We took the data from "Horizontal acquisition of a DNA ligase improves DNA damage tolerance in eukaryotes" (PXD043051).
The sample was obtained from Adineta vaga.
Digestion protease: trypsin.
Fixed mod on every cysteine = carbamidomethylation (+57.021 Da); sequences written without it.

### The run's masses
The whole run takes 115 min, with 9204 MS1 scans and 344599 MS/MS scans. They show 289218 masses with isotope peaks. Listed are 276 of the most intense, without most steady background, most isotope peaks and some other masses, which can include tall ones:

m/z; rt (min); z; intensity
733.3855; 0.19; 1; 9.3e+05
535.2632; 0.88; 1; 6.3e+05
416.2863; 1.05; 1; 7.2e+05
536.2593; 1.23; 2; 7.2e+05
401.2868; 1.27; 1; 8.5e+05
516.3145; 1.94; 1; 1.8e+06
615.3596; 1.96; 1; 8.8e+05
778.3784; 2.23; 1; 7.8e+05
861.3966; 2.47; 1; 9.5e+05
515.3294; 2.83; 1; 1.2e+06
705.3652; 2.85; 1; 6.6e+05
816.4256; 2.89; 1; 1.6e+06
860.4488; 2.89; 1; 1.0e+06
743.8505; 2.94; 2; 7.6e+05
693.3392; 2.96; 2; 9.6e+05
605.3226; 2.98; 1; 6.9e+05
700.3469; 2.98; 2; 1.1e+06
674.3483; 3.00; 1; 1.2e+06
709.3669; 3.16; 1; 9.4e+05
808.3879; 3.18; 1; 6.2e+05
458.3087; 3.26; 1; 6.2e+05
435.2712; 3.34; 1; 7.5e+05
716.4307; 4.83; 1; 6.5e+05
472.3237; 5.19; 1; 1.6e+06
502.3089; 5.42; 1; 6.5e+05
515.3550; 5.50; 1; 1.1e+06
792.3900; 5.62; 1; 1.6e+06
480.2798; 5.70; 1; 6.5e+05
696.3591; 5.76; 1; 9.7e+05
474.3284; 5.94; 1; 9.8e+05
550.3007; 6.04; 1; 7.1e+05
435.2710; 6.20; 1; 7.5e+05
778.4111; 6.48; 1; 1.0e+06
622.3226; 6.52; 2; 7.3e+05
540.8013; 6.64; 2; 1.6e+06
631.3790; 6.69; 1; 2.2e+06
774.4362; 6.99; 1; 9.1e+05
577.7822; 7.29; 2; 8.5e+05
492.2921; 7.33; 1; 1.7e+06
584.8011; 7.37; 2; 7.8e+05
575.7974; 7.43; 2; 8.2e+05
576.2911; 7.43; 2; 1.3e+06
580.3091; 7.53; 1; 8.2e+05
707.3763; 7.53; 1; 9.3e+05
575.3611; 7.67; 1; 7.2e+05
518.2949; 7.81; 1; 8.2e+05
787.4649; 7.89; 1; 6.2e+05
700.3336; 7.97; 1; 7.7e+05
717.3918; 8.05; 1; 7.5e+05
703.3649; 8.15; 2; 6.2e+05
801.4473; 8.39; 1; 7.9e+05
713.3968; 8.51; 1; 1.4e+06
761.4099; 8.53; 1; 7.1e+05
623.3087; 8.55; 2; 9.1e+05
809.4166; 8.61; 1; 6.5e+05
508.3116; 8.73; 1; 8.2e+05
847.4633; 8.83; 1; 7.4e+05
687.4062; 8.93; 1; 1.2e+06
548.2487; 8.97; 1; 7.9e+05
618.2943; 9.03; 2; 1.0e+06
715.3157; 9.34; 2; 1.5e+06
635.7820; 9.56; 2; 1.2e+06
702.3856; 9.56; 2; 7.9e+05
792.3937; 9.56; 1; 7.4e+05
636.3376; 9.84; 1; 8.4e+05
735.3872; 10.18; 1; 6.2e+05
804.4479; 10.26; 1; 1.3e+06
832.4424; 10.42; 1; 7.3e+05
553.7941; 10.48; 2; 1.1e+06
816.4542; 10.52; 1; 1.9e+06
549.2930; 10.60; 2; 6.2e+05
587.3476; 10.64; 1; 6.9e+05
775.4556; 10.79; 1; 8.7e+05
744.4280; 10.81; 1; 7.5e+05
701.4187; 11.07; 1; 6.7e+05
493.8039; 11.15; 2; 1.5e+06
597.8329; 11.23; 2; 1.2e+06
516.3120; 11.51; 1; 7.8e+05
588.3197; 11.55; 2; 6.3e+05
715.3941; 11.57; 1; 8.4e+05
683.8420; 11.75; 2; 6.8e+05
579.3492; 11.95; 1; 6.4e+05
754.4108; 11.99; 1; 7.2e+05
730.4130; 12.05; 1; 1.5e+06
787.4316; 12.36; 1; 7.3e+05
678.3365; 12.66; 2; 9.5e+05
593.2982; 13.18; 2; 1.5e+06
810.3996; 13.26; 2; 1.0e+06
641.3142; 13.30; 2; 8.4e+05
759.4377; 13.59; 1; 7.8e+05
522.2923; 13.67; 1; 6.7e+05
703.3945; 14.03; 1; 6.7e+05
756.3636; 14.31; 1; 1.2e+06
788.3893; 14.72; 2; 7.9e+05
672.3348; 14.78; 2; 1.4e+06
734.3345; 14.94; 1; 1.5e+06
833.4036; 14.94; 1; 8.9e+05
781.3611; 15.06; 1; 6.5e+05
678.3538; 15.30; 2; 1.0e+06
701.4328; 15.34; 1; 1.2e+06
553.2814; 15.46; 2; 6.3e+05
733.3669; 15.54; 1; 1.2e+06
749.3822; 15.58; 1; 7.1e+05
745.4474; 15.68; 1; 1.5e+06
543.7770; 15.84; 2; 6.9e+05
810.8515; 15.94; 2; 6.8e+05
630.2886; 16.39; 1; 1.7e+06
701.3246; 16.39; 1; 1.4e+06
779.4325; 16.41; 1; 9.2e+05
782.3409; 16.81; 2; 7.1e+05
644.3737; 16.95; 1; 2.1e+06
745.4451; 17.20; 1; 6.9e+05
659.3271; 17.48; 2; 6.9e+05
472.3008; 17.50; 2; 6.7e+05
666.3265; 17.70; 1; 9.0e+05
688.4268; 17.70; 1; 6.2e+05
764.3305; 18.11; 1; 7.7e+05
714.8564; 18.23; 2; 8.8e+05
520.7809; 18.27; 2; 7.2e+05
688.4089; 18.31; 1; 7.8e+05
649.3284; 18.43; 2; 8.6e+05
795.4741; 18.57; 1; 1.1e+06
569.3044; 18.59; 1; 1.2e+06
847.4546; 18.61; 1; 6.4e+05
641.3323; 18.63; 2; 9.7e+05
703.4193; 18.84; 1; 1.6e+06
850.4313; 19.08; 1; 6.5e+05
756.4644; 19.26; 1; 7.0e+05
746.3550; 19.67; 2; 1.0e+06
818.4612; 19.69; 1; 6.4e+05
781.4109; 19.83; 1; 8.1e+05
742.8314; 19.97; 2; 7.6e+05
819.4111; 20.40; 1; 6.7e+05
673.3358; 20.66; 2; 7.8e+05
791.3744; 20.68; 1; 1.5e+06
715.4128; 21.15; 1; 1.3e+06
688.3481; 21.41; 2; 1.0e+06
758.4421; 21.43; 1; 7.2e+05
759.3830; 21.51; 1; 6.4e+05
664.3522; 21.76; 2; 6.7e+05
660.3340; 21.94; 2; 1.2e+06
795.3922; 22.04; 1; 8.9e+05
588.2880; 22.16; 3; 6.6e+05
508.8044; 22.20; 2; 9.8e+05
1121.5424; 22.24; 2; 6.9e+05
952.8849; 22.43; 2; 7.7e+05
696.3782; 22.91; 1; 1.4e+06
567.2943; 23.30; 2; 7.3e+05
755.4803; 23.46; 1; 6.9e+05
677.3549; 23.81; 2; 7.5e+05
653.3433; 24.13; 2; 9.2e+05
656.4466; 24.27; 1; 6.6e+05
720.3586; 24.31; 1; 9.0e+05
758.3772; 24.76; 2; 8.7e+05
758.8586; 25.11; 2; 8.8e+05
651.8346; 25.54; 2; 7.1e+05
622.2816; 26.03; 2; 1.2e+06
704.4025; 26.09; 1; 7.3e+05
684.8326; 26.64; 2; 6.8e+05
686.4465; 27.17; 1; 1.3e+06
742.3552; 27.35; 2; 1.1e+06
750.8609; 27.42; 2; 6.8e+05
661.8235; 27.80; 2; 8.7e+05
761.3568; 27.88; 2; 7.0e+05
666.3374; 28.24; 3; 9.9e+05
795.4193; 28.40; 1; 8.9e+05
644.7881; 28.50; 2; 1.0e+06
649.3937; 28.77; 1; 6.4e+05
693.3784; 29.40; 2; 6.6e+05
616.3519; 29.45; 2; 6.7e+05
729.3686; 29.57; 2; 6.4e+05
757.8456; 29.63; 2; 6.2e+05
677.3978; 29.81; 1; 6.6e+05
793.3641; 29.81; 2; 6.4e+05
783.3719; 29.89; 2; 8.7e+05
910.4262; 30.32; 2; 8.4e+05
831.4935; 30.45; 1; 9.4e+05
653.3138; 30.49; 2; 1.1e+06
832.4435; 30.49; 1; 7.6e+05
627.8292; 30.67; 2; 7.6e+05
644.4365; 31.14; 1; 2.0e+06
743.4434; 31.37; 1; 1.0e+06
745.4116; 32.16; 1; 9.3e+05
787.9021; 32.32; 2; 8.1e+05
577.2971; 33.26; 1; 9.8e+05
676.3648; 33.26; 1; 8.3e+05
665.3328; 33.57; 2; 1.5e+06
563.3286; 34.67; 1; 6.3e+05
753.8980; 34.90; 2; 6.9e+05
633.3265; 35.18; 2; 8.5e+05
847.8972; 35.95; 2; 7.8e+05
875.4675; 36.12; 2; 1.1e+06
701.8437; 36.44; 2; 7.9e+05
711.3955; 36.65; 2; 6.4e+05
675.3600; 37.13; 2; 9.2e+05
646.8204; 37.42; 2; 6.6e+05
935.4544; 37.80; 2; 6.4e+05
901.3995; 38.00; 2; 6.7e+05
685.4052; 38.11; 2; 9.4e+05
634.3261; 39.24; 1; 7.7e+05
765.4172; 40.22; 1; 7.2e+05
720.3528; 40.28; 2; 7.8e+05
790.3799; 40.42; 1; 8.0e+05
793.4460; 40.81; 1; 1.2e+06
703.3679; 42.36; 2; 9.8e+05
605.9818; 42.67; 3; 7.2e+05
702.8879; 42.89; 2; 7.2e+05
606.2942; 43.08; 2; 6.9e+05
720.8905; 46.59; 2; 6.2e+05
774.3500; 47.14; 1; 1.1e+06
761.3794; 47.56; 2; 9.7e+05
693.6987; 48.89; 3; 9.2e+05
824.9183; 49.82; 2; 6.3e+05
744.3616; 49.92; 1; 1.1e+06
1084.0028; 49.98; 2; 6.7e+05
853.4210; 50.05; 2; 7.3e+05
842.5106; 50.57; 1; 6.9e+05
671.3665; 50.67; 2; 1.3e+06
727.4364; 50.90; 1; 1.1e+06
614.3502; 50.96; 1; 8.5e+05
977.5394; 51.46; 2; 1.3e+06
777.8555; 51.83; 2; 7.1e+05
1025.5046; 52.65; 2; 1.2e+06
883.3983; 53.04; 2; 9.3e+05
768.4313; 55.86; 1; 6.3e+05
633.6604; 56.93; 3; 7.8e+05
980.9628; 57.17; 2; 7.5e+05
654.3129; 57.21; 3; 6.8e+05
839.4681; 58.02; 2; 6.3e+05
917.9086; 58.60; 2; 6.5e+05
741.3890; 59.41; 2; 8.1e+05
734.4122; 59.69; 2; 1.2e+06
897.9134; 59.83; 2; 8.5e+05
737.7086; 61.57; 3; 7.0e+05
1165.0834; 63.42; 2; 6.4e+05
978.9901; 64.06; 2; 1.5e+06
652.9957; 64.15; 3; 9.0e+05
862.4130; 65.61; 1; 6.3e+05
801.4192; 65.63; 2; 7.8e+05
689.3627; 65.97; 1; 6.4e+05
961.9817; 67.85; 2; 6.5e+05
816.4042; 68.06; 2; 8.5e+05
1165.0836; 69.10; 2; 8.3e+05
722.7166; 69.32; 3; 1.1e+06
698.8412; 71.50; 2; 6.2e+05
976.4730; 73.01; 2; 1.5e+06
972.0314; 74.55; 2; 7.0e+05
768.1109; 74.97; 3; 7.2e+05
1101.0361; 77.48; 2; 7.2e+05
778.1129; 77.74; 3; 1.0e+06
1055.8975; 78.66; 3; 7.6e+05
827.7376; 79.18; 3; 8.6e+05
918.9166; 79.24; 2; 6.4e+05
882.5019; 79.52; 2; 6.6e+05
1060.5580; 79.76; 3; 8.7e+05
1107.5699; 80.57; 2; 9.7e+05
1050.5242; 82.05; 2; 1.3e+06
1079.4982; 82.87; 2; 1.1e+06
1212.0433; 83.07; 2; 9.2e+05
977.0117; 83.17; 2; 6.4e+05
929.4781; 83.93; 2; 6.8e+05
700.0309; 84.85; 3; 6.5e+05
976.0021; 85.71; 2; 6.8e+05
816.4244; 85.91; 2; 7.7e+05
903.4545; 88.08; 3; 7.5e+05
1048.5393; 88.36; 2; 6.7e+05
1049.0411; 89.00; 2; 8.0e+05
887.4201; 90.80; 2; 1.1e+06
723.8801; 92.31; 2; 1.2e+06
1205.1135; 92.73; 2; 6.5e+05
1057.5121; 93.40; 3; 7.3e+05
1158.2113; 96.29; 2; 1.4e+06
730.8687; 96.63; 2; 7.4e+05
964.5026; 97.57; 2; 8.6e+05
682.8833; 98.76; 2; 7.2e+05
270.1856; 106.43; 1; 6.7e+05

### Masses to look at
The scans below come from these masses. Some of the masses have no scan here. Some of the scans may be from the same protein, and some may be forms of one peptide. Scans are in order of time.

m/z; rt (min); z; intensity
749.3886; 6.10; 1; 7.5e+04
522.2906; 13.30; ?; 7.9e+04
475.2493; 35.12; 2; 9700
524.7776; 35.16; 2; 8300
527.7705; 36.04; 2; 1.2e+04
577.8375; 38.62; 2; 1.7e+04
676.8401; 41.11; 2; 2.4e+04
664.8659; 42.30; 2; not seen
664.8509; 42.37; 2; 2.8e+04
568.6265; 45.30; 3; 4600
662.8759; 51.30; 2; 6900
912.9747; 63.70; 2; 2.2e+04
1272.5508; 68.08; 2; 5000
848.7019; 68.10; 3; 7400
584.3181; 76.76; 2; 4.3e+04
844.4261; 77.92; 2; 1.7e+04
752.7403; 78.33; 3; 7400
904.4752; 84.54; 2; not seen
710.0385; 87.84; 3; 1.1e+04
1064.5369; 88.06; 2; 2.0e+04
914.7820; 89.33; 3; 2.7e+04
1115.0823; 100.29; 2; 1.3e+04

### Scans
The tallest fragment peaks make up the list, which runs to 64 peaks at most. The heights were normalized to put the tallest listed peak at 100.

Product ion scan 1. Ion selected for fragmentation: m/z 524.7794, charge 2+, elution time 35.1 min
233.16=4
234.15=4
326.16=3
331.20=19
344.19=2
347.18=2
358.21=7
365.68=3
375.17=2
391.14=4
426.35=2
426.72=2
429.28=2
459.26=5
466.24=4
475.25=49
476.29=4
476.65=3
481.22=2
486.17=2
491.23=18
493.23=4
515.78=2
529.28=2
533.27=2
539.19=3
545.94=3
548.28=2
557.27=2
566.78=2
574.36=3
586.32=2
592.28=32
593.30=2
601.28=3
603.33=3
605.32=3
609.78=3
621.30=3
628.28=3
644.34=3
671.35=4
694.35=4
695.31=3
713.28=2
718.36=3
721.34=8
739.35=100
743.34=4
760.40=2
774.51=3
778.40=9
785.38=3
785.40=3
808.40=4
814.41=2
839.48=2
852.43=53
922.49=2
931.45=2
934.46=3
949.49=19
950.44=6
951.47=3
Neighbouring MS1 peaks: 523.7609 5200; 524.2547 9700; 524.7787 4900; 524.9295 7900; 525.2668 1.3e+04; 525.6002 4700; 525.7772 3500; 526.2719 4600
Matched peaks: 234.15 y2; 331.20 y3; 491.23 y4; 592.28 y5; 739.35 y6; 852.43 y7; 426.72 y7^2; 949.49 y8; 475.25 y8^2; 718.36 b6; 721.34 y6-18; 466.24 y8-18^2; 515.78 prec-18^2; 358.21 int. PIF; 459.26 int. PIFT
Possible sequences:
1. VPIFTCPSK (confidence 99%)
Source protein: Uncharacterized protein (EDS130_LOCUS41825, A0A815S5C6, Adineta ricciae)

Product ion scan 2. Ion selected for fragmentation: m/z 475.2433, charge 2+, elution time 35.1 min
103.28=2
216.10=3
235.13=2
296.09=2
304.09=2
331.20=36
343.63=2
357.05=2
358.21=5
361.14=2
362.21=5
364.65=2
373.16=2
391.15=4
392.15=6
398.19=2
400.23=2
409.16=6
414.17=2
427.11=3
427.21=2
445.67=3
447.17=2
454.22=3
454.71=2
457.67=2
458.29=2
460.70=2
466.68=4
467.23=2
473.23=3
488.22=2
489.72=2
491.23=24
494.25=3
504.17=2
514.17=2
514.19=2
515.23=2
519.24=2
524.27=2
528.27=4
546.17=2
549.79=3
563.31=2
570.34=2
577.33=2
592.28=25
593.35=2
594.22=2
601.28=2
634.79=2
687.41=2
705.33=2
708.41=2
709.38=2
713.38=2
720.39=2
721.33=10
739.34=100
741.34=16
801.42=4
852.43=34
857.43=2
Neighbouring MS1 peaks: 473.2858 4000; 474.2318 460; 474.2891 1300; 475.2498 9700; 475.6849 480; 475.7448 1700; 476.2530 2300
Compared with scan 1, this peptide measures about 99.07 Da lighter. Recurring here: scan 1's y3, y4, y5, y6 and y7.
Matched peaks: 331.20 y3; 491.23 y4; 592.28 y5; 739.34 y6; 852.43 y7; 358.21 b3; 721.33 y6-18; 601.28 b5-18; 362.21 int. IFT; 391.15 int. FTC-18; 409.16 int. FTC
Possible sequences:
1. PIFTCPSK (confidence 99%)
Source protein: Uncharacterized protein (EDS130_LOCUS41825, A0A815S5C6, Adineta ricciae)

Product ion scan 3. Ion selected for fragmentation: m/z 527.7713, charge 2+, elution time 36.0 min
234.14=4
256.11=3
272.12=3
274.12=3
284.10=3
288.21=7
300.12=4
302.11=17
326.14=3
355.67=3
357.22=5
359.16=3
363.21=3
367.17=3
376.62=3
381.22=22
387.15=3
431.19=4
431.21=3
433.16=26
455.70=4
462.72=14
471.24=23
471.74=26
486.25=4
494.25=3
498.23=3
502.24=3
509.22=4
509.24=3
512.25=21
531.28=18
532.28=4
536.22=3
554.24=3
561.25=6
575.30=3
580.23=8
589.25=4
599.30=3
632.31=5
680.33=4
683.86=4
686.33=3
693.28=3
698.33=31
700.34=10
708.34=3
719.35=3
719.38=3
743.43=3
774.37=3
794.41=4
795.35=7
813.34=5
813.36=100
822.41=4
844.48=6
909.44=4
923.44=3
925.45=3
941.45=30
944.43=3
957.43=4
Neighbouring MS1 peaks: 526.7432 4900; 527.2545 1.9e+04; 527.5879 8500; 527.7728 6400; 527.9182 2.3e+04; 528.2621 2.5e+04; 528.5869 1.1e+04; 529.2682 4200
Matched peaks: 234.14 y2; 381.22 y3; 512.25 y4; 698.33 y5; 813.36 y6; 941.45 y7; 471.24 y7^2; 357.22 b3; 363.21 y3-18; 494.25 y4-18; 680.33 y5-18; 795.35 y6-18; 923.44 y7-18; 462.72 y7-17^2; 274.12 int. DW-28; 302.11 int. DW; 433.16 int. DWM; 561.25 int. KDWM; 580.23 int. DWMF; 471.74 y7^2 13C
Possible sequences:
1. LKDWMFSK (confidence 99%)
Source protein: Alkylglycerone-phosphate synthase (EDS130_LOCUS3738, A0A813RC93, Adineta ricciae)

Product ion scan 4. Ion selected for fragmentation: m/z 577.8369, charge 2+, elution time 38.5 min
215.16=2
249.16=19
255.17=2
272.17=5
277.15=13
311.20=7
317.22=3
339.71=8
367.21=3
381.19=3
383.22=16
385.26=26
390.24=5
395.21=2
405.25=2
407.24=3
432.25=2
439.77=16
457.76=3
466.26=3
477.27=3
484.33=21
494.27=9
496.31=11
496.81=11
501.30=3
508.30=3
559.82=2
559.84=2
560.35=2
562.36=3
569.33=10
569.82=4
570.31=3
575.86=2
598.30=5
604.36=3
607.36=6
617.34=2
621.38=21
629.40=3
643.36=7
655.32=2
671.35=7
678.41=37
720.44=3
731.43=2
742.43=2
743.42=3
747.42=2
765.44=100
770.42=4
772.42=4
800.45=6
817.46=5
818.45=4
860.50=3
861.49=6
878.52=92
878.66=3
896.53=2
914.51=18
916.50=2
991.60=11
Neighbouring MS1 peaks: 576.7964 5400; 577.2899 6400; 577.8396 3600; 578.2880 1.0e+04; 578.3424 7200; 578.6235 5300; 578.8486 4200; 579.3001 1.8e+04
Matched peaks: 272.17 y2; 385.26 y3; 484.33 y4; 621.38 y5; 311.20 y5^2; 678.41 y6; 339.71 y6^2; 765.44 y7; 383.22 y7^2; 878.52 y8; 439.77 y8^2; 991.60 y9; 496.31 y9^2; 277.15 b2; 390.24 b3; 477.27 b4; 671.35 b6; 770.42 b7; 604.36 y5-17; 747.42 y7-18; 860.50 y8-18; 861.49 y8-17; 249.16 a2; 643.36 a6; 742.43 a7; 381.19 int. SGHV; 395.21 int. LSGH; 407.24 int. GHVL; 496.81 y9^2 13C
Possible sequences:
1. YLLSGHVLPR (confidence 99%)
Source protein: Alkylglycerone-phosphate synthase (EDS130_LOCUS3738, A0A813RC93, Adineta ricciae)

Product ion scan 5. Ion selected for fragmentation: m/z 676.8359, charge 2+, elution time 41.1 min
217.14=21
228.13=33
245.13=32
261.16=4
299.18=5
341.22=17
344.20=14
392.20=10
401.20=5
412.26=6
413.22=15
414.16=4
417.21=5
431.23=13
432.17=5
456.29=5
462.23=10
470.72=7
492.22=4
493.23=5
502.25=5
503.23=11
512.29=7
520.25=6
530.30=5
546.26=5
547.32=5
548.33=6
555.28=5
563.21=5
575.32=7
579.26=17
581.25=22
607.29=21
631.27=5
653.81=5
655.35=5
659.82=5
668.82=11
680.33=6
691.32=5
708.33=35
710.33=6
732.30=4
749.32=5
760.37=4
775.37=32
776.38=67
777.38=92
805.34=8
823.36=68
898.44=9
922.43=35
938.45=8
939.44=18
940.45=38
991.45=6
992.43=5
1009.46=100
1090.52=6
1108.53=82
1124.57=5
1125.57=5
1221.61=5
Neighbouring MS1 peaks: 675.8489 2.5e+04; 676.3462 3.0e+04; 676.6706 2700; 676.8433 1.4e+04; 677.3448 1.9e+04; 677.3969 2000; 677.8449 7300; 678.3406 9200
Matched peaks: 261.16 y2; 392.20 y3; 520.25 y4; 607.29 y5; 708.33 y6; 823.36 y7; 922.43 y8; 1009.46 y9; 1108.53 y10; 1221.61 y11; 245.13 b2; 344.20 b3; 431.23 b4; 530.30 b5; 503.23 y4-17; 691.32 y6-17; 805.34 y7-18; 991.45 y9-18; 992.43 y9-17; 1090.52 y10-18; 413.22 b4-18; 512.29 b5-18; 217.14 a2; 401.20 int. VSVD; 432.17 int. DTSQ
Possible sequences:
1. MIVSVDTSQMNK (confidence 99%)
Source protein: Alkylglycerone-phosphate synthase (EDS130_LOCUS3738, A0A813RC93, Adineta ricciae)

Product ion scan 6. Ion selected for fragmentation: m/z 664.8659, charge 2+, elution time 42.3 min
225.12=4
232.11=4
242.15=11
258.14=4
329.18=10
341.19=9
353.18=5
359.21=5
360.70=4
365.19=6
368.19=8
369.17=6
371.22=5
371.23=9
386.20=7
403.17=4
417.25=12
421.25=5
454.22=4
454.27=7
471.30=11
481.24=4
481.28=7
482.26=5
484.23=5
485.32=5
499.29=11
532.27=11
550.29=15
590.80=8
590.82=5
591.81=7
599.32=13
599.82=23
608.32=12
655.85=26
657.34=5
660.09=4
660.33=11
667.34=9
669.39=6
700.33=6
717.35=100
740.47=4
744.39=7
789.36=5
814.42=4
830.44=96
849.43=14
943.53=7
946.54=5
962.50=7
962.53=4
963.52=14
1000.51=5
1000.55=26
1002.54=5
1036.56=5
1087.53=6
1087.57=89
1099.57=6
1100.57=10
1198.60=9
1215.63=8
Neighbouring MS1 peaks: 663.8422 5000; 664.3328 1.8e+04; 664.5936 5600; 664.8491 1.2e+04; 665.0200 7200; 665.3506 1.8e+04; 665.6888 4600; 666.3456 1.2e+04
Matched peaks: 417.25 y3; 532.27 y4; 660.33 y5; 717.35 y6; 830.44 y7; 943.53 y8; 1000.55 y9; 1087.57 y10; 1215.63 y11; 608.32 y11^2; 242.15 b2; 329.18 b3; 386.20 b4; 499.29 b5; 669.39 b7; 700.33 y6-17; 1198.60 y11-17; 599.32 y11-18^2; 225.12 b2-17; 368.19 b4-18; 369.17 b4-17; 481.28 b5-18; 482.26 b5-17; 471.30 a5; 655.85 prec-18^2
Possible sequences:
1. IQSGIIGQDLER (confidence 99%)
Source protein: Alkylglycerone-phosphate synthase (EDS130_LOCUS3738, A0A813RC93, Adineta ricciae)

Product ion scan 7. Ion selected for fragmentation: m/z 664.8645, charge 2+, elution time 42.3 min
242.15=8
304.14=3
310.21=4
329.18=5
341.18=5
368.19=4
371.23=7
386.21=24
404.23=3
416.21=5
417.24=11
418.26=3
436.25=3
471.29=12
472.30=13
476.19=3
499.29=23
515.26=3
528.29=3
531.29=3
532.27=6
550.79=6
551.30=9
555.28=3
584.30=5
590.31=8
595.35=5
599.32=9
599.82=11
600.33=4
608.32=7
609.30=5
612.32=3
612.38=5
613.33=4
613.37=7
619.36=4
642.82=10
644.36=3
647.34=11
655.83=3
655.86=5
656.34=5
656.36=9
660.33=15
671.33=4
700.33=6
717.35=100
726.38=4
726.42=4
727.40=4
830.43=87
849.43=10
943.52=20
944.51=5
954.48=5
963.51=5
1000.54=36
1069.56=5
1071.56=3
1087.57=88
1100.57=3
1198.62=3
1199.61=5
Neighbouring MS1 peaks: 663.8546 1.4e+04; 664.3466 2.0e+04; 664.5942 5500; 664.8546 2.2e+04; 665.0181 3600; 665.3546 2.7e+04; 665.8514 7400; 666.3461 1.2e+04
The same precursor as scan 6 and at about the same time. Recurring here: that scan's y4, y5, y6, y7, y8, y9, y10 and y11^2.
Matched peaks: 417.24 y3; 532.27 y4; 660.33 y5; 717.35 y6; 830.43 y7; 943.52 y8; 1000.54 y9; 1087.57 y10; 608.32 y11^2; 242.15 b2; 329.18 b3; 386.21 b4; 499.29 b5; 612.38 b6; 700.33 y6-17; 1069.56 y10-18; 1198.62 y11-17; 599.32 y11-18^2; 599.82 y11-17^2; 368.19 b4-18; 595.35 b6-17; 471.29 a5; 655.86 prec-18^2; 656.34 prec-17^2; 371.23 int. SGII
Possible sequences:
1. IQSGIIGQDLER (confidence 99%)
Source protein: Alkylglycerone-phosphate synthase (EDS130_LOCUS3738, A0A813RC93, Adineta ricciae)

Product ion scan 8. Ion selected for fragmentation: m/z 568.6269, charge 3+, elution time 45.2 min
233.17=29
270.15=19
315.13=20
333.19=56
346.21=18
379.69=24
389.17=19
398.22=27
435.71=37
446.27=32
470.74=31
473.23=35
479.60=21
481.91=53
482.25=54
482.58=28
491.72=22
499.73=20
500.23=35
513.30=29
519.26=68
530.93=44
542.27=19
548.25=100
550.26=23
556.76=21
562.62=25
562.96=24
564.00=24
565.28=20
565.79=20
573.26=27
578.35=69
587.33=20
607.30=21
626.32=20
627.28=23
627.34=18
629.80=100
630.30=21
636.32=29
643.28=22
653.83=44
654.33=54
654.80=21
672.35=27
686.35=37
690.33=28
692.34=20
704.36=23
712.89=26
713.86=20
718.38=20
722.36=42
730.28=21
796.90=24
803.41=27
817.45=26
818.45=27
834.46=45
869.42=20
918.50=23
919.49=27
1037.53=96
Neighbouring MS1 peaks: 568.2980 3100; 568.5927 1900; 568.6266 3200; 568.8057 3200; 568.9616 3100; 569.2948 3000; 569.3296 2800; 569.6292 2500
Matched peaks: 333.19 y2; 446.27 y3; 704.36 y5; 817.45 y6; 918.50 y7; 653.83 y11^2; 722.36 y12^2; 481.91 y12^3; 530.93 y13^3; 398.22 b3; 565.28 b10^2; 629.80 b11^2; 686.35 b12^2; 869.42 b8-18; 233.17 a2; 389.17 int. HGHG; 473.23 int. TLEE; 482.25 y12^3 13C; 565.79 b10^2 13C; 654.33 y11^2 13C; 818.45 y6 13C
Possible sequences:
1. LFHGHGHTLEEIWK (confidence 99%)
Source protein: Alkylglycerone-phosphate synthase (EDS130_LOCUS3738, A0A813RC93, Adineta ricciae)

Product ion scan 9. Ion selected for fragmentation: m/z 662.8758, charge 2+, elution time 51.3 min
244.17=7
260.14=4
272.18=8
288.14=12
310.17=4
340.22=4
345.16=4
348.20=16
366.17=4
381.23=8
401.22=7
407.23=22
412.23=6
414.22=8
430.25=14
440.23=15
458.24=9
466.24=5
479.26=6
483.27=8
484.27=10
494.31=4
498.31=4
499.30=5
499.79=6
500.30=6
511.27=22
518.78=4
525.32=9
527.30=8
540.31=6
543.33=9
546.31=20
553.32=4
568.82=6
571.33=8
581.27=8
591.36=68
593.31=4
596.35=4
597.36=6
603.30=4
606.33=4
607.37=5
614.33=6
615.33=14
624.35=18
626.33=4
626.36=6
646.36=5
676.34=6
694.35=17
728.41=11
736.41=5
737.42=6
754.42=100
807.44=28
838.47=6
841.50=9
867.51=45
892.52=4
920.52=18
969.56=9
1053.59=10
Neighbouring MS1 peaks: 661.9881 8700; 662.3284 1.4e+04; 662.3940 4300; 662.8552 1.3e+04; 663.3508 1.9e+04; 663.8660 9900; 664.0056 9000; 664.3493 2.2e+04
Matched peaks: 244.17 y2; 381.23 y3; 494.31 y4; 591.36 y5; 754.42 y6; 867.51 y7; 1053.59 y8; 527.30 y8^2; 606.33 y10^2; 458.24 b4; 571.33 b5; 518.78 y8-17^2; 568.82 y9-18^2; 440.23 b4-18; 553.32 b5-18; 430.25 a4; 543.33 a5; 260.14 int. TW-28; 288.14 int. TW; 345.16 int. GTW; 348.20 int. PLH; 401.22 int. TWI; 511.27 int. YPLH
Possible sequences:
1. LGTWIYPLHPK (confidence 99%)
Source protein: Senescence domain-containing protein (XAT740_LOCUS7375, A0A813YRJ4, Adineta ricciae)

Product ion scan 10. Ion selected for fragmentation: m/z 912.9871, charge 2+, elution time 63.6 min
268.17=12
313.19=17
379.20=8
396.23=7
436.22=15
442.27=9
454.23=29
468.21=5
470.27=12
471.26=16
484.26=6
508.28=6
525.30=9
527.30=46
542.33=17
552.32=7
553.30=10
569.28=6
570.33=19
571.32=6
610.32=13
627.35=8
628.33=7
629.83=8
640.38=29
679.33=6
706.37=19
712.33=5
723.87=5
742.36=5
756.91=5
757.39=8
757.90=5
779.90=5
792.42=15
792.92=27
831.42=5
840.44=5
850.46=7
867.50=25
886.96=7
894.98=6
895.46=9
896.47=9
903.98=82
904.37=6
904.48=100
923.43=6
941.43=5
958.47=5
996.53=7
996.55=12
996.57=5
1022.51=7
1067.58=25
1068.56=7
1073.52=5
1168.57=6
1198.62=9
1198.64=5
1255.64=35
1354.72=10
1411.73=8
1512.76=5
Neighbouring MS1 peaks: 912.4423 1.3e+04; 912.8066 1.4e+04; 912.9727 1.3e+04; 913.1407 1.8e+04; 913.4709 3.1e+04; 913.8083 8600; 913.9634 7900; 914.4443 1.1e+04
Matched peaks: 470.27 y4; 527.30 y5; 640.38 y6; 867.50 y8; 996.55 y9; 1067.58 y10; 1198.62 y11; 1255.64 y12; 628.33 y12^2; 1354.72 y13; 1411.73 y14; 706.37 y14^2; 1512.76 y15; 756.91 y15^2; 792.42 y16^2; 313.19 b3; 471.26 b5; 570.33 b6; 627.35 b7; 958.47 b10; 850.46 y8-17; 525.30 y10-18^2; 840.44 y17-17^2; 396.23 b4-18; 454.23 b5-17; 552.32 b6-18; 553.30 b6-17; 610.32 b7-17; 941.43 b10-17; 1168.57 b12-17; 831.42 b17-17^2; 542.33 a6; 903.98 prec-18^2; 904.48 prec-17^2; 792.92 y16^2 13C
Possible sequences:
1. QLATGVGMAENLIGHVSK (confidence 99%)
Source protein: Senescence domain-containing protein (XAT740_LOCUS7375, A0A813YRJ4, Adineta ricciae)

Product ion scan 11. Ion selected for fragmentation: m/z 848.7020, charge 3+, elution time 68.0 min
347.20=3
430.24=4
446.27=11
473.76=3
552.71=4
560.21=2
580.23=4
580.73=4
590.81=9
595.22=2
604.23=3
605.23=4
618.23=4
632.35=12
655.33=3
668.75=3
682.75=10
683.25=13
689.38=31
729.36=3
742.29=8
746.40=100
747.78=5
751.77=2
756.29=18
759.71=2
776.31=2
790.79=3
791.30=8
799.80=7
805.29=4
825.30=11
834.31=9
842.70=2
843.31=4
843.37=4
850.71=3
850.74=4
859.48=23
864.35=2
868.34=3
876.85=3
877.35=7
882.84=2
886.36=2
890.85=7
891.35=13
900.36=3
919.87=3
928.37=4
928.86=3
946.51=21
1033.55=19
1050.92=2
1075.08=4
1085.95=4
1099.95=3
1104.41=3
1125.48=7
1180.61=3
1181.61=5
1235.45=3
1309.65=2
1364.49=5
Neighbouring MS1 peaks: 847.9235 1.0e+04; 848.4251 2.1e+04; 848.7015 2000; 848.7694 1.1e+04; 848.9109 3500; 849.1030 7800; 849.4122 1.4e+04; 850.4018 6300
Matched peaks: 347.20 y3; 446.27 y4; 632.35 y5; 689.38 y6; 746.40 y7; 859.48 y8; 430.24 y8^2; 946.51 y9; 473.76 y9^2; 1033.55 y10; 1180.61 y11; 590.81 y11^2; 1309.65 y12; 655.33 y12^2; 805.29 b7; 1104.41 b10; 552.71 b10^2; 1235.45 b11; 618.23 b11^2; 1364.49 b12; 682.75 b12^2; 756.29 b13^2; 799.80 b14^2; 843.31 b15^2; 928.37 b17^2; 729.36 y7-17; 790.79 b14-18^2; 834.31 b15-18^2; 890.85 b16-18^2; 842.70 prec-18^3; 560.21 int. PDSME; 683.25 b12^2 13C; 891.35 b16-18^2 13C
Possible sequences:
1. GYCTGHEPDSMEFSSLGGWVATR (confidence 99%)
Source protein: Alkylglycerone-phosphate synthase (EDS130_LOCUS3738, A0A813RC93, Adineta ricciae)

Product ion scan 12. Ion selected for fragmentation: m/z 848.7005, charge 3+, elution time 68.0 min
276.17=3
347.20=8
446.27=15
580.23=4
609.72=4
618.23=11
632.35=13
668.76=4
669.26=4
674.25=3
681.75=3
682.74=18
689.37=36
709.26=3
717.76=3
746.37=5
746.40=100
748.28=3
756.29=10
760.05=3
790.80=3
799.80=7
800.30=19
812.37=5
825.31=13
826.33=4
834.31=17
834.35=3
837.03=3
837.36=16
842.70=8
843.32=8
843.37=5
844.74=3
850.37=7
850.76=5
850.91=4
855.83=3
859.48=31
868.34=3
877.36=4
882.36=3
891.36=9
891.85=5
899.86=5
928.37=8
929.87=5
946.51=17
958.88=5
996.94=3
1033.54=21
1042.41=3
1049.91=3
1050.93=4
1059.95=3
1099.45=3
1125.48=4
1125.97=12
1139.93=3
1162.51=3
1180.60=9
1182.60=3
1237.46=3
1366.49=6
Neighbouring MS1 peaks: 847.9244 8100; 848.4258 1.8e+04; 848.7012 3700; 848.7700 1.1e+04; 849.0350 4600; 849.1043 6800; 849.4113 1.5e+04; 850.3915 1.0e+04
Same precursor as scan 11 and at about the same time. Recurring here: scan 11's y4, y5, y6, y7, y8, y9, y10 and y11.
Matched peaks: 276.17 y2; 347.20 y3; 446.27 y4; 632.35 y5; 689.37 y6; 746.40 y7; 859.48 y8; 946.51 y9; 1033.54 y10; 1180.60 y11; 1162.51 y21^2; 618.23 b11^2; 682.74 b12^2; 756.29 b13^2; 799.80 b14^2; 843.32 b15^2; 899.86 b16^2; 928.37 b17^2; 1049.91 b19^2; 1099.45 b20^2; 790.80 b14-18^2; 834.31 b15-18^2; 1125.97 b21-18^2; 842.70 prec-18^3
Possible sequences:
1. GYCTGHEPDSMEFSSLGGWVATR (confidence 99%)
Source protein: Alkylglycerone-phosphate synthase (EDS130_LOCUS3738, A0A813RC93, Adineta ricciae)

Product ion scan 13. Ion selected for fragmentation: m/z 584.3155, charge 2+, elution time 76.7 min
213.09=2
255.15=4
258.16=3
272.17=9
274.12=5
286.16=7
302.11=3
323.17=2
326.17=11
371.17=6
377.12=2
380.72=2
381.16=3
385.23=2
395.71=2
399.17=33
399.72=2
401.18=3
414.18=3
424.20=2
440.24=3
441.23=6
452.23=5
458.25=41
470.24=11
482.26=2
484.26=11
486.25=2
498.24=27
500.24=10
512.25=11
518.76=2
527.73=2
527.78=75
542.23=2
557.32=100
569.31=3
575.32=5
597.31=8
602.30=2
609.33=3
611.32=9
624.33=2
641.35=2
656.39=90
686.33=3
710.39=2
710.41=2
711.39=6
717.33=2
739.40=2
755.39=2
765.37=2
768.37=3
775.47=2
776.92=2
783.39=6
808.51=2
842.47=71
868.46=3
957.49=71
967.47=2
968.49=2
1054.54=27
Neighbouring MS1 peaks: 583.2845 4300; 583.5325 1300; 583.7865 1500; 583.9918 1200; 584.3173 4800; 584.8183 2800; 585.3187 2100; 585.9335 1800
Matched peaks: 272.17 y2; 458.25 y3; 557.32 y4; 656.39 y5; 842.47 y6; 957.49 y7; 1054.54 y8; 527.78 y8^2; 326.17 b3; 512.25 b4; 611.32 b5; 710.39 b6; 255.15 y2-17; 440.24 y3-18; 441.23 y3-17; 470.24 y7-18^2; 484.26 a4; 575.32 prec-18^2; 258.16 int. WV-28; 274.12 int. DW-28; 286.16 int. WV; 302.11 int. DW; 385.23 int. WVV; 399.17 int. PDW; 401.18 int. DWV; 498.24 int. PDWV; 597.31 int. PDWVV; 783.39 int. PDWVVW
Possible sequences:
1. LPDWVVWPR (confidence 90%)
Source protein: Alkylglycerone-phosphate synthase (EDS130_LOCUS3738, A0A813RC93, Adineta ricciae)

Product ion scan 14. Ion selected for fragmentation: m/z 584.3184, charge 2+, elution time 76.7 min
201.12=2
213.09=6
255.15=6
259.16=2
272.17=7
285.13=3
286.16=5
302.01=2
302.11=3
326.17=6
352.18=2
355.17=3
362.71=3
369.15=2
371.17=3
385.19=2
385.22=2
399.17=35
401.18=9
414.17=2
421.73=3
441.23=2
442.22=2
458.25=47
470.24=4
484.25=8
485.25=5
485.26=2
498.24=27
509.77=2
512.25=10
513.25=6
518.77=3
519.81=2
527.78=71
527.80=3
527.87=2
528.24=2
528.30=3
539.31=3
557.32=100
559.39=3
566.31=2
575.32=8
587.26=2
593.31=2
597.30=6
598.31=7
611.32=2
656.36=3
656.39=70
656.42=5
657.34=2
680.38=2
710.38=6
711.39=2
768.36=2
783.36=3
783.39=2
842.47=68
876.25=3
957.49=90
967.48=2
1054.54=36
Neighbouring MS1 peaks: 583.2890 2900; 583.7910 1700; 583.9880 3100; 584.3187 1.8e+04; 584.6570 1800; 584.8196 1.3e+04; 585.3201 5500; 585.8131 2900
The same precursor as scan 13 and at about the same time. The peaks in common include scan 13's y2, y3, y4, y5, y6, y7, y8 and y8^2.
Matched peaks: 272.17 y2; 458.25 y3; 557.32 y4; 656.39 y5; 842.47 y6; 421.73 y6^2; 957.49 y7; 1054.54 y8; 527.78 y8^2; 326.17 b3; 512.25 b4; 611.32 b5; 710.38 b6; 255.15 y2-17; 441.23 y3-17; 539.31 y4-18; 470.24 y7-18^2; 518.77 y8-18^2; 593.31 b5-18; 484.25 a4; 575.32 prec-18^2; 213.09 int. PD; 286.16 int. WV; 302.11 int. DW; 385.22 int. WVV; 399.17 int. PDW; 401.18 int. DWV; 498.24 int. PDWV; 597.30 int. PDWVV
Possible sequences:
1. LPDWVVWPR (confidence 99%)
Source protein: Alkylglycerone-phosphate synthase (EDS130_LOCUS3738, A0A813RC93, Adineta ricciae)

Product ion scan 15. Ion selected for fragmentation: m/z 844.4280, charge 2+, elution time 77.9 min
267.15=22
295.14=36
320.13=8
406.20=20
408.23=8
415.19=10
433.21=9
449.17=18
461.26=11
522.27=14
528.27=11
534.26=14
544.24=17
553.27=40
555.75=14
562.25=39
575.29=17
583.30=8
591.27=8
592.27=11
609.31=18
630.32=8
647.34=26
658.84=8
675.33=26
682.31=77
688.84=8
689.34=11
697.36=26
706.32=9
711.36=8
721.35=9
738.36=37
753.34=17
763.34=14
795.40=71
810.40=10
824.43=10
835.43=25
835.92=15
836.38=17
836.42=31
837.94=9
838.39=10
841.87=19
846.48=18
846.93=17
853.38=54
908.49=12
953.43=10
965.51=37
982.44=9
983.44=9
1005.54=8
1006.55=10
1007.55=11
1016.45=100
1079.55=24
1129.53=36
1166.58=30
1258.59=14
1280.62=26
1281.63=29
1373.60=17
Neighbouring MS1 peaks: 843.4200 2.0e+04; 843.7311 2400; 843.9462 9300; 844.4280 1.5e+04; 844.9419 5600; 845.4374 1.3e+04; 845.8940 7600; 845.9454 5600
Matched peaks: 406.20 y4; 553.27 y5; 682.31 y6; 795.40 y7; 908.49 y8; 965.51 y9; 1079.55 y10; 1166.58 y11; 1280.62 y12; 697.36 y13^2; 295.14 b2; 408.23 b3; 522.27 b4; 1006.55 b9; 688.84 y13-17^2; 592.27 b5-17; 706.32 b6-17; 763.34 b7-17; 267.15 a2; 835.43 prec-18^2; 835.92 prec-17^2; 689.34 y13-17^2 13C; 1007.55 b9 13C; 1281.63 y12 13C
Possible sequences:
1. FFINSNGLIEFSGSR (confidence 99%)
Source protein: Alkylglycerone-phosphate synthase (EDS130_LOCUS3738, A0A813RC93, Adineta ricciae)

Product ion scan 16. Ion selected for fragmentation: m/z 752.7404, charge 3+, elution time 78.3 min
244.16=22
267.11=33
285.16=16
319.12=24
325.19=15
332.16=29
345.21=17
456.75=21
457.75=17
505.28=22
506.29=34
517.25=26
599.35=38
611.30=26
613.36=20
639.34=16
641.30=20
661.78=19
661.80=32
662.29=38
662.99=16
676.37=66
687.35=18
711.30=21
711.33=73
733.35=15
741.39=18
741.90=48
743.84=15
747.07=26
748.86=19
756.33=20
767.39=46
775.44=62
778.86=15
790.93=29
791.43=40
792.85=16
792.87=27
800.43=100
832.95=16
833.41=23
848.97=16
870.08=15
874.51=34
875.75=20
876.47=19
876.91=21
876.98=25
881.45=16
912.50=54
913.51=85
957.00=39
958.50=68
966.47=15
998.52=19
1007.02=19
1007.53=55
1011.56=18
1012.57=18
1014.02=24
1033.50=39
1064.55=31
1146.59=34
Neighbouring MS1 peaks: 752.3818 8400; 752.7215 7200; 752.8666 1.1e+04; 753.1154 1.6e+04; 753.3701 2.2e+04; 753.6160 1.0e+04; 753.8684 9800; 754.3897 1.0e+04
Matched peaks: 244.16 y2; 345.21 y3; 676.37 y6; 775.44 y7; 912.50 y8; 456.75 y8^2; 1011.56 y9; 506.29 y9^2; 876.47 y16^2; 1007.53 y18^2; 1064.55 y19^2; 505.28 b4; 1033.50 b9; 517.25 b9^2; 1146.59 b10; 741.39 b13^2; 790.93 b14^2; 1007.02 b18^2; 325.19 b3-17; 832.95 b15-17^2; 998.52 b18-17^2; 747.07 prec-17^3; 332.16 int. VTM; 791.43 b14^2 13C
Possible sequences:
1. KNVYGNIEDLVVHVTMVTPK (confidence 99%)
Source protein: Alkylglycerone-phosphate synthase (EDS130_LOCUS3738, A0A813RC93, Adineta ricciae)

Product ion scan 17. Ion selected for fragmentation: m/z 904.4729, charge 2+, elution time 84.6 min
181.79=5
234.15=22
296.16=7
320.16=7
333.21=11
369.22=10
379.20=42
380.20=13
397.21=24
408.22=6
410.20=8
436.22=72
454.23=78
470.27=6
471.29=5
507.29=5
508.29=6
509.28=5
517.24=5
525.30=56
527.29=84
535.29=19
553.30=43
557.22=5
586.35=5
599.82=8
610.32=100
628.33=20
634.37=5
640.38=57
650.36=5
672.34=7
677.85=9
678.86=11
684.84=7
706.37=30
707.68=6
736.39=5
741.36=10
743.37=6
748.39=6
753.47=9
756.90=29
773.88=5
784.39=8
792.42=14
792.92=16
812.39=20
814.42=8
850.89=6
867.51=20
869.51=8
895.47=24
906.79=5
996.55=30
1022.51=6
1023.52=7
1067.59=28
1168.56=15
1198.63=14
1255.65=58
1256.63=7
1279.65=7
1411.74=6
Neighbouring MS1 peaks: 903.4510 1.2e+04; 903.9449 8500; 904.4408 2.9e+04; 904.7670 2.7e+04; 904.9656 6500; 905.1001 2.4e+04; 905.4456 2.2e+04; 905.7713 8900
Compared with scan 10, this peptide measures about 17.03 Da lighter. The peaks in common include scan 10's y10, y11, y12, y12^2, y14, y14^2, y15^2 and y16^2. Shifted by that mass: that scan's b3 to 296.16, b5 to 454.23, b6 to 553.30, b7 to 610.32.
Matched peaks: 234.15 y2; 333.21 y3; 470.27 y4; 527.29 y5; 640.38 y6; 753.47 y7; 867.51 y8; 996.55 y9; 1067.59 y10; 1198.63 y11; 599.82 y11^2; 1255.65 y12; 628.33 y12^2; 1411.74 y14; 706.37 y14^2; 756.90 y15^2; 792.42 y16^2; 296.16 b3; 397.21 b4; 454.23 b5; 553.30 b6; 610.32 b7; 741.36 b8; 812.39 b9; 1168.56 b12; 509.28 y5-18; 748.39 y15-17^2; 379.20 b4-18; 436.22 b5-18; 535.29 b6-18; 369.22 a4; 525.30 a6; 895.47 prec-18^2; 792.92 y16^2 13C
Possible sequences:
1. [Gln->pyro-Glu]-QLATGVGMAENLIGHVSK (confidence 99%)
Source protein: Senescence domain-containing protein (XAT740_LOCUS7375, A0A813YRJ4, Adineta ricciae)

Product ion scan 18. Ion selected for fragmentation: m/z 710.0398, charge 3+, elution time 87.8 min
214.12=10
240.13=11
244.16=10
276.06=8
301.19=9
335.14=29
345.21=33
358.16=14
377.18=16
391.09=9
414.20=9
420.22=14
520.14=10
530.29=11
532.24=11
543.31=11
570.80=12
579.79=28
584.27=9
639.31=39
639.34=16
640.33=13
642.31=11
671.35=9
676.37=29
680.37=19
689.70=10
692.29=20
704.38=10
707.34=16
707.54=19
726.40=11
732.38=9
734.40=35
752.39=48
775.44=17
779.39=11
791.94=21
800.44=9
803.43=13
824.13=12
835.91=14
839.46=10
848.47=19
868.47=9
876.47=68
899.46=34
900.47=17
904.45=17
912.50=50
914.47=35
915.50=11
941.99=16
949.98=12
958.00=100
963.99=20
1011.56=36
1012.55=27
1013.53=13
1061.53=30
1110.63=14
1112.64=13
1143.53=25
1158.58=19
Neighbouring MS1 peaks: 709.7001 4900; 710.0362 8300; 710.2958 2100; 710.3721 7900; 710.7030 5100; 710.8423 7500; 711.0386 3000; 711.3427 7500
Against scan 16, this peptide measures about 128.10 Da lighter. Recurring here: that scan's y2, y3, y6, y7, y8, y9 and y16^2. Moved by the same mass: scan 16's b4 to 377.18 (b3 here).
Matched peaks: 244.16 y2; 345.21 y3; 676.37 y6; 775.44 y7; 912.50 y8; 1011.56 y9; 1110.63 y10; 734.40 y13^2; 876.47 y16^2; 958.00 y17^2; 214.12 b2; 377.18 b3; 335.14 int. YGN; 358.16 int. IED; 414.20 int. GNIE
Possible sequences:
1. NVYGNIEDLVVHVTMVTPK (confidence 99%)
Source protein: Alkylglycerone-phosphate synthase (EDS130_LOCUS3738, A0A813RC93, Adineta ricciae)
Apparently also in the isolation window: DCDEFIFWMR, 2+, precursor 709.80. Ions: 276.06 b2; 391.09 b3; 520.14 b4; 639.31 y4; 752.39 y5; 899.46 y6; 1143.53 y8

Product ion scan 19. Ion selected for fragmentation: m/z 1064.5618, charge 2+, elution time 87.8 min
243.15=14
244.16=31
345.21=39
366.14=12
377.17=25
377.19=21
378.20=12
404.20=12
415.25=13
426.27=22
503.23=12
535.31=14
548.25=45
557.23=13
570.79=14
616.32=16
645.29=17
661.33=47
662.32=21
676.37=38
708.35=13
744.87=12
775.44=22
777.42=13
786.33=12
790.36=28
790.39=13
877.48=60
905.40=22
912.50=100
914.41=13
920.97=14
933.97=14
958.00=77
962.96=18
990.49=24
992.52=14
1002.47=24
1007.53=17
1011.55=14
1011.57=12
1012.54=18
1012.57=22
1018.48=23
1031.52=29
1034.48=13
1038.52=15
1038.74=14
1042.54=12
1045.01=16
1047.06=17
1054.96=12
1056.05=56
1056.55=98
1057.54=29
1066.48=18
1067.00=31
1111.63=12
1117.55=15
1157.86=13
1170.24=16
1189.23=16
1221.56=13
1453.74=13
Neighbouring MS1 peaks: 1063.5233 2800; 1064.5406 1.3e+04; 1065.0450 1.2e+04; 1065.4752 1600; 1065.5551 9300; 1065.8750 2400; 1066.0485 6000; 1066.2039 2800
The same neutral mass as scan 18, in a different charge state and at about the same time. Shared peaks include scan 18's b3, y2, y3, y6, y7, y8, y9 and y17^2.
Matched peaks: 244.16 y2; 345.21 y3; 676.37 y6; 775.44 y7; 912.50 y8; 1011.57 y9; 958.00 y17^2; 1007.53 y18^2; 377.19 b3; 548.25 b5; 661.33 b6; 790.36 b7; 905.40 b8; 1018.48 b9; 1117.55 b10; 426.27 y4-18; 933.97 b17-18^2; 990.49 a9; 1056.05 prec-17^2; 1056.55 prec-17^2 13C
Possible sequences:
1. NVYGNIEDLVVHVTMVTPK (confidence 99%)
Source protein: Alkylglycerone-phosphate synthase (EDS130_LOCUS3738, A0A813RC93, Adineta ricciae)

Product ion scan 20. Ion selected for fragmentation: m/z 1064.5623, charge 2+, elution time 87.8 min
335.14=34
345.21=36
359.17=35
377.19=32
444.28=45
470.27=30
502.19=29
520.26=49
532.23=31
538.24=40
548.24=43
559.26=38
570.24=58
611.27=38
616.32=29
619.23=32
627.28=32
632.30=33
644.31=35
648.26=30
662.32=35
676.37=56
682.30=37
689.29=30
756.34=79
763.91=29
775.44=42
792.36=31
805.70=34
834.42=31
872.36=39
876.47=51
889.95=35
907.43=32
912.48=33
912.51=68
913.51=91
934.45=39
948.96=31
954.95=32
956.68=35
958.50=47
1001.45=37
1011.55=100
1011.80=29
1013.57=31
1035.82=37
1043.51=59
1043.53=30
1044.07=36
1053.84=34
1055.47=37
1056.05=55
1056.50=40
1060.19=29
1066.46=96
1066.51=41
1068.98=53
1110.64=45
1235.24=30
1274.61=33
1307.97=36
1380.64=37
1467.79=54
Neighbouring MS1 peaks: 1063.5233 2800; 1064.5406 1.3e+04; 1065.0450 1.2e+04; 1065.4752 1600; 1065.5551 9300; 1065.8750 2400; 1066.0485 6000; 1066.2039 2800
The same precursor as scan 19 and at about the same time. Shared peaks include that scan's b3, b5, y3, y6, y7, y8 and y9.
Matched peaks: 345.21 y3; 444.28 y4; 676.37 y6; 775.44 y7; 912.51 y8; 1011.55 y9; 1110.64 y10; 1467.79 y13; 876.47 y16^2; 377.19 b3; 548.24 b5; 359.17 b3-18; 644.31 b6-17; 1001.45 b9-17; 834.42 b15-17^2; 934.45 b17-17^2; 520.26 a5; 1056.05 prec-17^2; 335.14 int. YGN
Possible sequences:
1. NVYGNIEDLVVHVTMVTPK (confidence 99%)
Source protein: Alkylglycerone-phosphate synthase (EDS130_LOCUS3738, A0A813RC93, Adineta ricciae)

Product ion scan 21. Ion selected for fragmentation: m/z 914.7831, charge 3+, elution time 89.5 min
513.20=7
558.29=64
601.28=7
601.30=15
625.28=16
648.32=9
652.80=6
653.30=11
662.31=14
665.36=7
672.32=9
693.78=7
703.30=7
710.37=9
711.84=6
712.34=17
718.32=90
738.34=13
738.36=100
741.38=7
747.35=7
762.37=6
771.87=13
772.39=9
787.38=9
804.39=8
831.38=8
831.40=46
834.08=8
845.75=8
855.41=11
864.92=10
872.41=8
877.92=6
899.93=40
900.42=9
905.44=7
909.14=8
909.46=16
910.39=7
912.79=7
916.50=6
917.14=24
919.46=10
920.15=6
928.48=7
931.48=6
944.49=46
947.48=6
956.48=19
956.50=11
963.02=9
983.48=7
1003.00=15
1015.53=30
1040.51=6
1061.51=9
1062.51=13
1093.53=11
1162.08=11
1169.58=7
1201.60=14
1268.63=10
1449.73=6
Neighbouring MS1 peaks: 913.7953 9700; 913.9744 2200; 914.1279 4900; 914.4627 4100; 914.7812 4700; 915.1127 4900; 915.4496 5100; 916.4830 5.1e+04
Matched peaks: 558.29 y5; 718.32 y6; 831.40 y7; 944.49 y8; 1015.53 y9; 1201.60 y10; 601.30 y10^2; 1003.00 y19^2; 625.28 b5; 738.36 b6; 899.93 b17^2; 956.48 b18^2; 662.31 b13-18^2; 711.84 b14-18^2; 712.34 b14-17^2; 762.37 b15-18^2; 855.41 b16-18^2; 947.48 b18-18^2; 710.37 a6
Possible sequences:
1. HN[Deamidated]VCLIPFGGGTSVTWALLCPANEK (confidence 85%)
2. something else (confidence 15%)
Source protein: Alkylglycerone-phosphate synthase (EDS130_LOCUS3738, A0A813RC93, Adineta ricciae)

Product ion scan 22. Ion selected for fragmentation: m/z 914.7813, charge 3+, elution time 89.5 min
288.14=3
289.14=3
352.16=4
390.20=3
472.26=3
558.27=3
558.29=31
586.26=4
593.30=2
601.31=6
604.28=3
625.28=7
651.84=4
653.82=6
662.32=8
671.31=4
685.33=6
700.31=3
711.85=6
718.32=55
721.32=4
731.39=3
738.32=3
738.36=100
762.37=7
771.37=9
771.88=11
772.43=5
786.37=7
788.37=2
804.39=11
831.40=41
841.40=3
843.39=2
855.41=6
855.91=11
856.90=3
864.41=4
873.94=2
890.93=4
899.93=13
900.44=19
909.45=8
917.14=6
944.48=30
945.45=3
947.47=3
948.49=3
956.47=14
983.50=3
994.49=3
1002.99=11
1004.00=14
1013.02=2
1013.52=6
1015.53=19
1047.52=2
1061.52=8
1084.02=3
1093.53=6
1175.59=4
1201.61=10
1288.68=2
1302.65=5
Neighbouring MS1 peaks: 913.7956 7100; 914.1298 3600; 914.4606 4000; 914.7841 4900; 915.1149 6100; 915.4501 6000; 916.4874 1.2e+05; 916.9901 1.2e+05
The same precursor as scan 21 and at about the same time. The peaks in common include that scan's y5, y6, y7, y8, y9, y10, y10^2 and y19^2.
Matched peaks: 390.20 y3; 558.29 y5; 718.32 y6; 831.40 y7; 944.48 y8; 1015.53 y9; 1201.61 y10; 601.31 y10^2; 1302.65 y11; 651.84 y11^2; 1002.99 y19^2; 352.16 b3; 625.28 b5; 738.36 b6; 671.31 b13^2; 771.37 b15^2; 864.41 b16^2; 899.93 b17^2; 956.47 b18^2; 1013.02 b19^2; 700.31 y6-18; 994.49 y19-17^2; 662.32 b13-18^2; 711.85 b14-18^2; 762.37 b15-18^2; 855.41 b16-18^2; 890.93 b17-18^2; 947.47 b18-18^2; 1084.02 b20-18^2; 288.14 int. TW; 472.26 int. TWAL; 771.88 b15^2 13C; 855.91 b16-18^2 13C; 900.44 b17^2 13C; 1013.52 b19^2 13C
Possible sequences:
1. HN[Deamidated]VCLIPFGGGTSVTWALLCPANEK (confidence 95%)
Source protein: Alkylglycerone-phosphate synthase (EDS130_LOCUS3738, A0A813RC93, Adineta ricciae)

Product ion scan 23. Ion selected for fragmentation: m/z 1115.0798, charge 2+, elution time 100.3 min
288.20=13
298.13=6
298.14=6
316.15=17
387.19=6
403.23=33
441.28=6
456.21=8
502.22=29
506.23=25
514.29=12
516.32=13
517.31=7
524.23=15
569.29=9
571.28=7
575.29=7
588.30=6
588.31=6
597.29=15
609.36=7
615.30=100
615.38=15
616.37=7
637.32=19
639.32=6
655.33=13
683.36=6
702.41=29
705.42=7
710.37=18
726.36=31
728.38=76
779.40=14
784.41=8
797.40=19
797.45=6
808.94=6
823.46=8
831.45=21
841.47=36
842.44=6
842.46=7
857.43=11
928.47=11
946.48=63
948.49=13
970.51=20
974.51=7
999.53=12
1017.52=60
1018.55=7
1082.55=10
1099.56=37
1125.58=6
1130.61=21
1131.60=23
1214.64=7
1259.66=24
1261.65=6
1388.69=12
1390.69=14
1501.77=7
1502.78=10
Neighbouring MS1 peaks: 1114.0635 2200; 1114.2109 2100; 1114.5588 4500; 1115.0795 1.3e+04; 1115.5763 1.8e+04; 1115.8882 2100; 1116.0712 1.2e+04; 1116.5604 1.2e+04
Matched peaks: 288.20 y2; 403.23 y3; 516.32 y4; 702.41 y6; 831.45 y7; 946.48 y8; 1017.52 y9; 1130.61 y10; 1259.66 y11; 1388.69 y12; 1501.77 y13; 316.15 b3; 387.19 b4; 502.22 b5; 615.30 b6; 728.38 b7; 841.47 b8; 970.51 b9; 1099.56 b10; 928.47 y8-18; 597.29 b6-18; 710.37 b7-18; 823.46 b8-18; 1502.78 y13 13C
Possible sequences:
1. DVTADLILEELADESVIDLR (confidence 99%)
Source protein: IC97/Casc1 N-terminal domain-containing protein (XAT740_LOCUS51714, A0A816DCT9, Adineta ricciae)

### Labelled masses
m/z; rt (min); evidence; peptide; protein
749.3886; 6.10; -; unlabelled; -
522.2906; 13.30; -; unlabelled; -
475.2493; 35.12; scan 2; PIFTCPSK; Uncharacterized protein (A0A815S5C6)
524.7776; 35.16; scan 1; VPIFTCPSK; Uncharacterized protein (A0A815S5C6)
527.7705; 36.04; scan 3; LKDWMFSK; Alkylglycerone-phosphate synthase (A0A813RC93)
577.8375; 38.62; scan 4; YLLSGHVLPR; Alkylglycerone-phosphate synthase (A0A813RC93)
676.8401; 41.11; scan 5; MIVSVDTSQMNK; Alkylglycerone-phosphate synthase (A0A813RC93)
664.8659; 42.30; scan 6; IQSGIIGQDLER; Alkylglycerone-phosphate synthase (A0A813RC93)
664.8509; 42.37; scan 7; IQSGIIGQDLER; Alkylglycerone-phosphate synthase (A0A813RC93)
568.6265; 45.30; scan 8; LFHGHGHTLEEIWK; Alkylglycerone-phosphate synthase (A0A813RC93)
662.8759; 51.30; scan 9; LGTWIYPLHPK; Senescence domain-containing protein (A0A813YRJ4)
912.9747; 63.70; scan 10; QLATGVGMAENLIGHVSK; Senescence domain-containing protein (A0A813YRJ4)
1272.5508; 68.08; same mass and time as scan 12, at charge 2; GYCTGHEPDSMEFSSLGGWVATR; Alkylglycerone-phosphate synthase (A0A813RC93)
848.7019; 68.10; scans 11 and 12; GYCTGHEPDSMEFSSLGGWVATR; Alkylglycerone-phosphate synthase (A0A813RC93)
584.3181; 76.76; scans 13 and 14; LPDWVVWPR; Alkylglycerone-phosphate synthase (A0A813RC93)
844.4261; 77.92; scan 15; FFINSNGLIEFSGSR; Alkylglycerone-phosphate synthase (A0A813RC93)
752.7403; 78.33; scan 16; KNVYGNIEDLVVHVTMVTPK; Alkylglycerone-phosphate synthase (A0A813RC93)
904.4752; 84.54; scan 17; [Gln->pyro-Glu]-QLATGVGMAENLIGHVSK; Senescence domain-containing protein (A0A813YRJ4)
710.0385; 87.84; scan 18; NVYGNIEDLVVHVTMVTPK; Alkylglycerone-phosphate synthase (A0A813RC93)
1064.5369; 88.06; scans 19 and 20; NVYGNIEDLVVHVTMVTPK; Alkylglycerone-phosphate synthase (A0A813RC93)
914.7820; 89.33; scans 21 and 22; HN[Deamidated]VCLIPFGGGTSVTWALLCPANEK; Alkylglycerone-phosphate synthase (A0A813RC93)
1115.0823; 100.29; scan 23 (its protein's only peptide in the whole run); DVTADLILEELADESVIDLR; IC97/Casc1 N-terminal domain-containing protein (A0A816DCT9) (rests on one peptide)

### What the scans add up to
- Scans 1 and 2: 2 peptides of Uncharacterized protein (EDS130_LOCUS41825, A0A815S5C6, Adineta ricciae). These scans cover residues 30-38 of its 1515 residues.
- Scans 3, 4, 5, 6, 7, 8, 11, 12, 13, 14, 15, 16, 18, 19, 20, 21 and 22: 11 peptides of Alkylglycerone-phosphate synthase (EDS130_LOCUS3738, A0A813RC93, Adineta ricciae). These scans cover residues 40-72, 123-136, 146-154, 169-193, 195-206, 219-230, 236-258 and 264-283 of its 617 residues.
- Scans 9, 10 and 17: 2 peptides of Senescence domain-containing protein (XAT740_LOCUS7375, A0A813YRJ4, Adineta ricciae). These scans cover residues 186-196 and 310-327 of its 499 residues.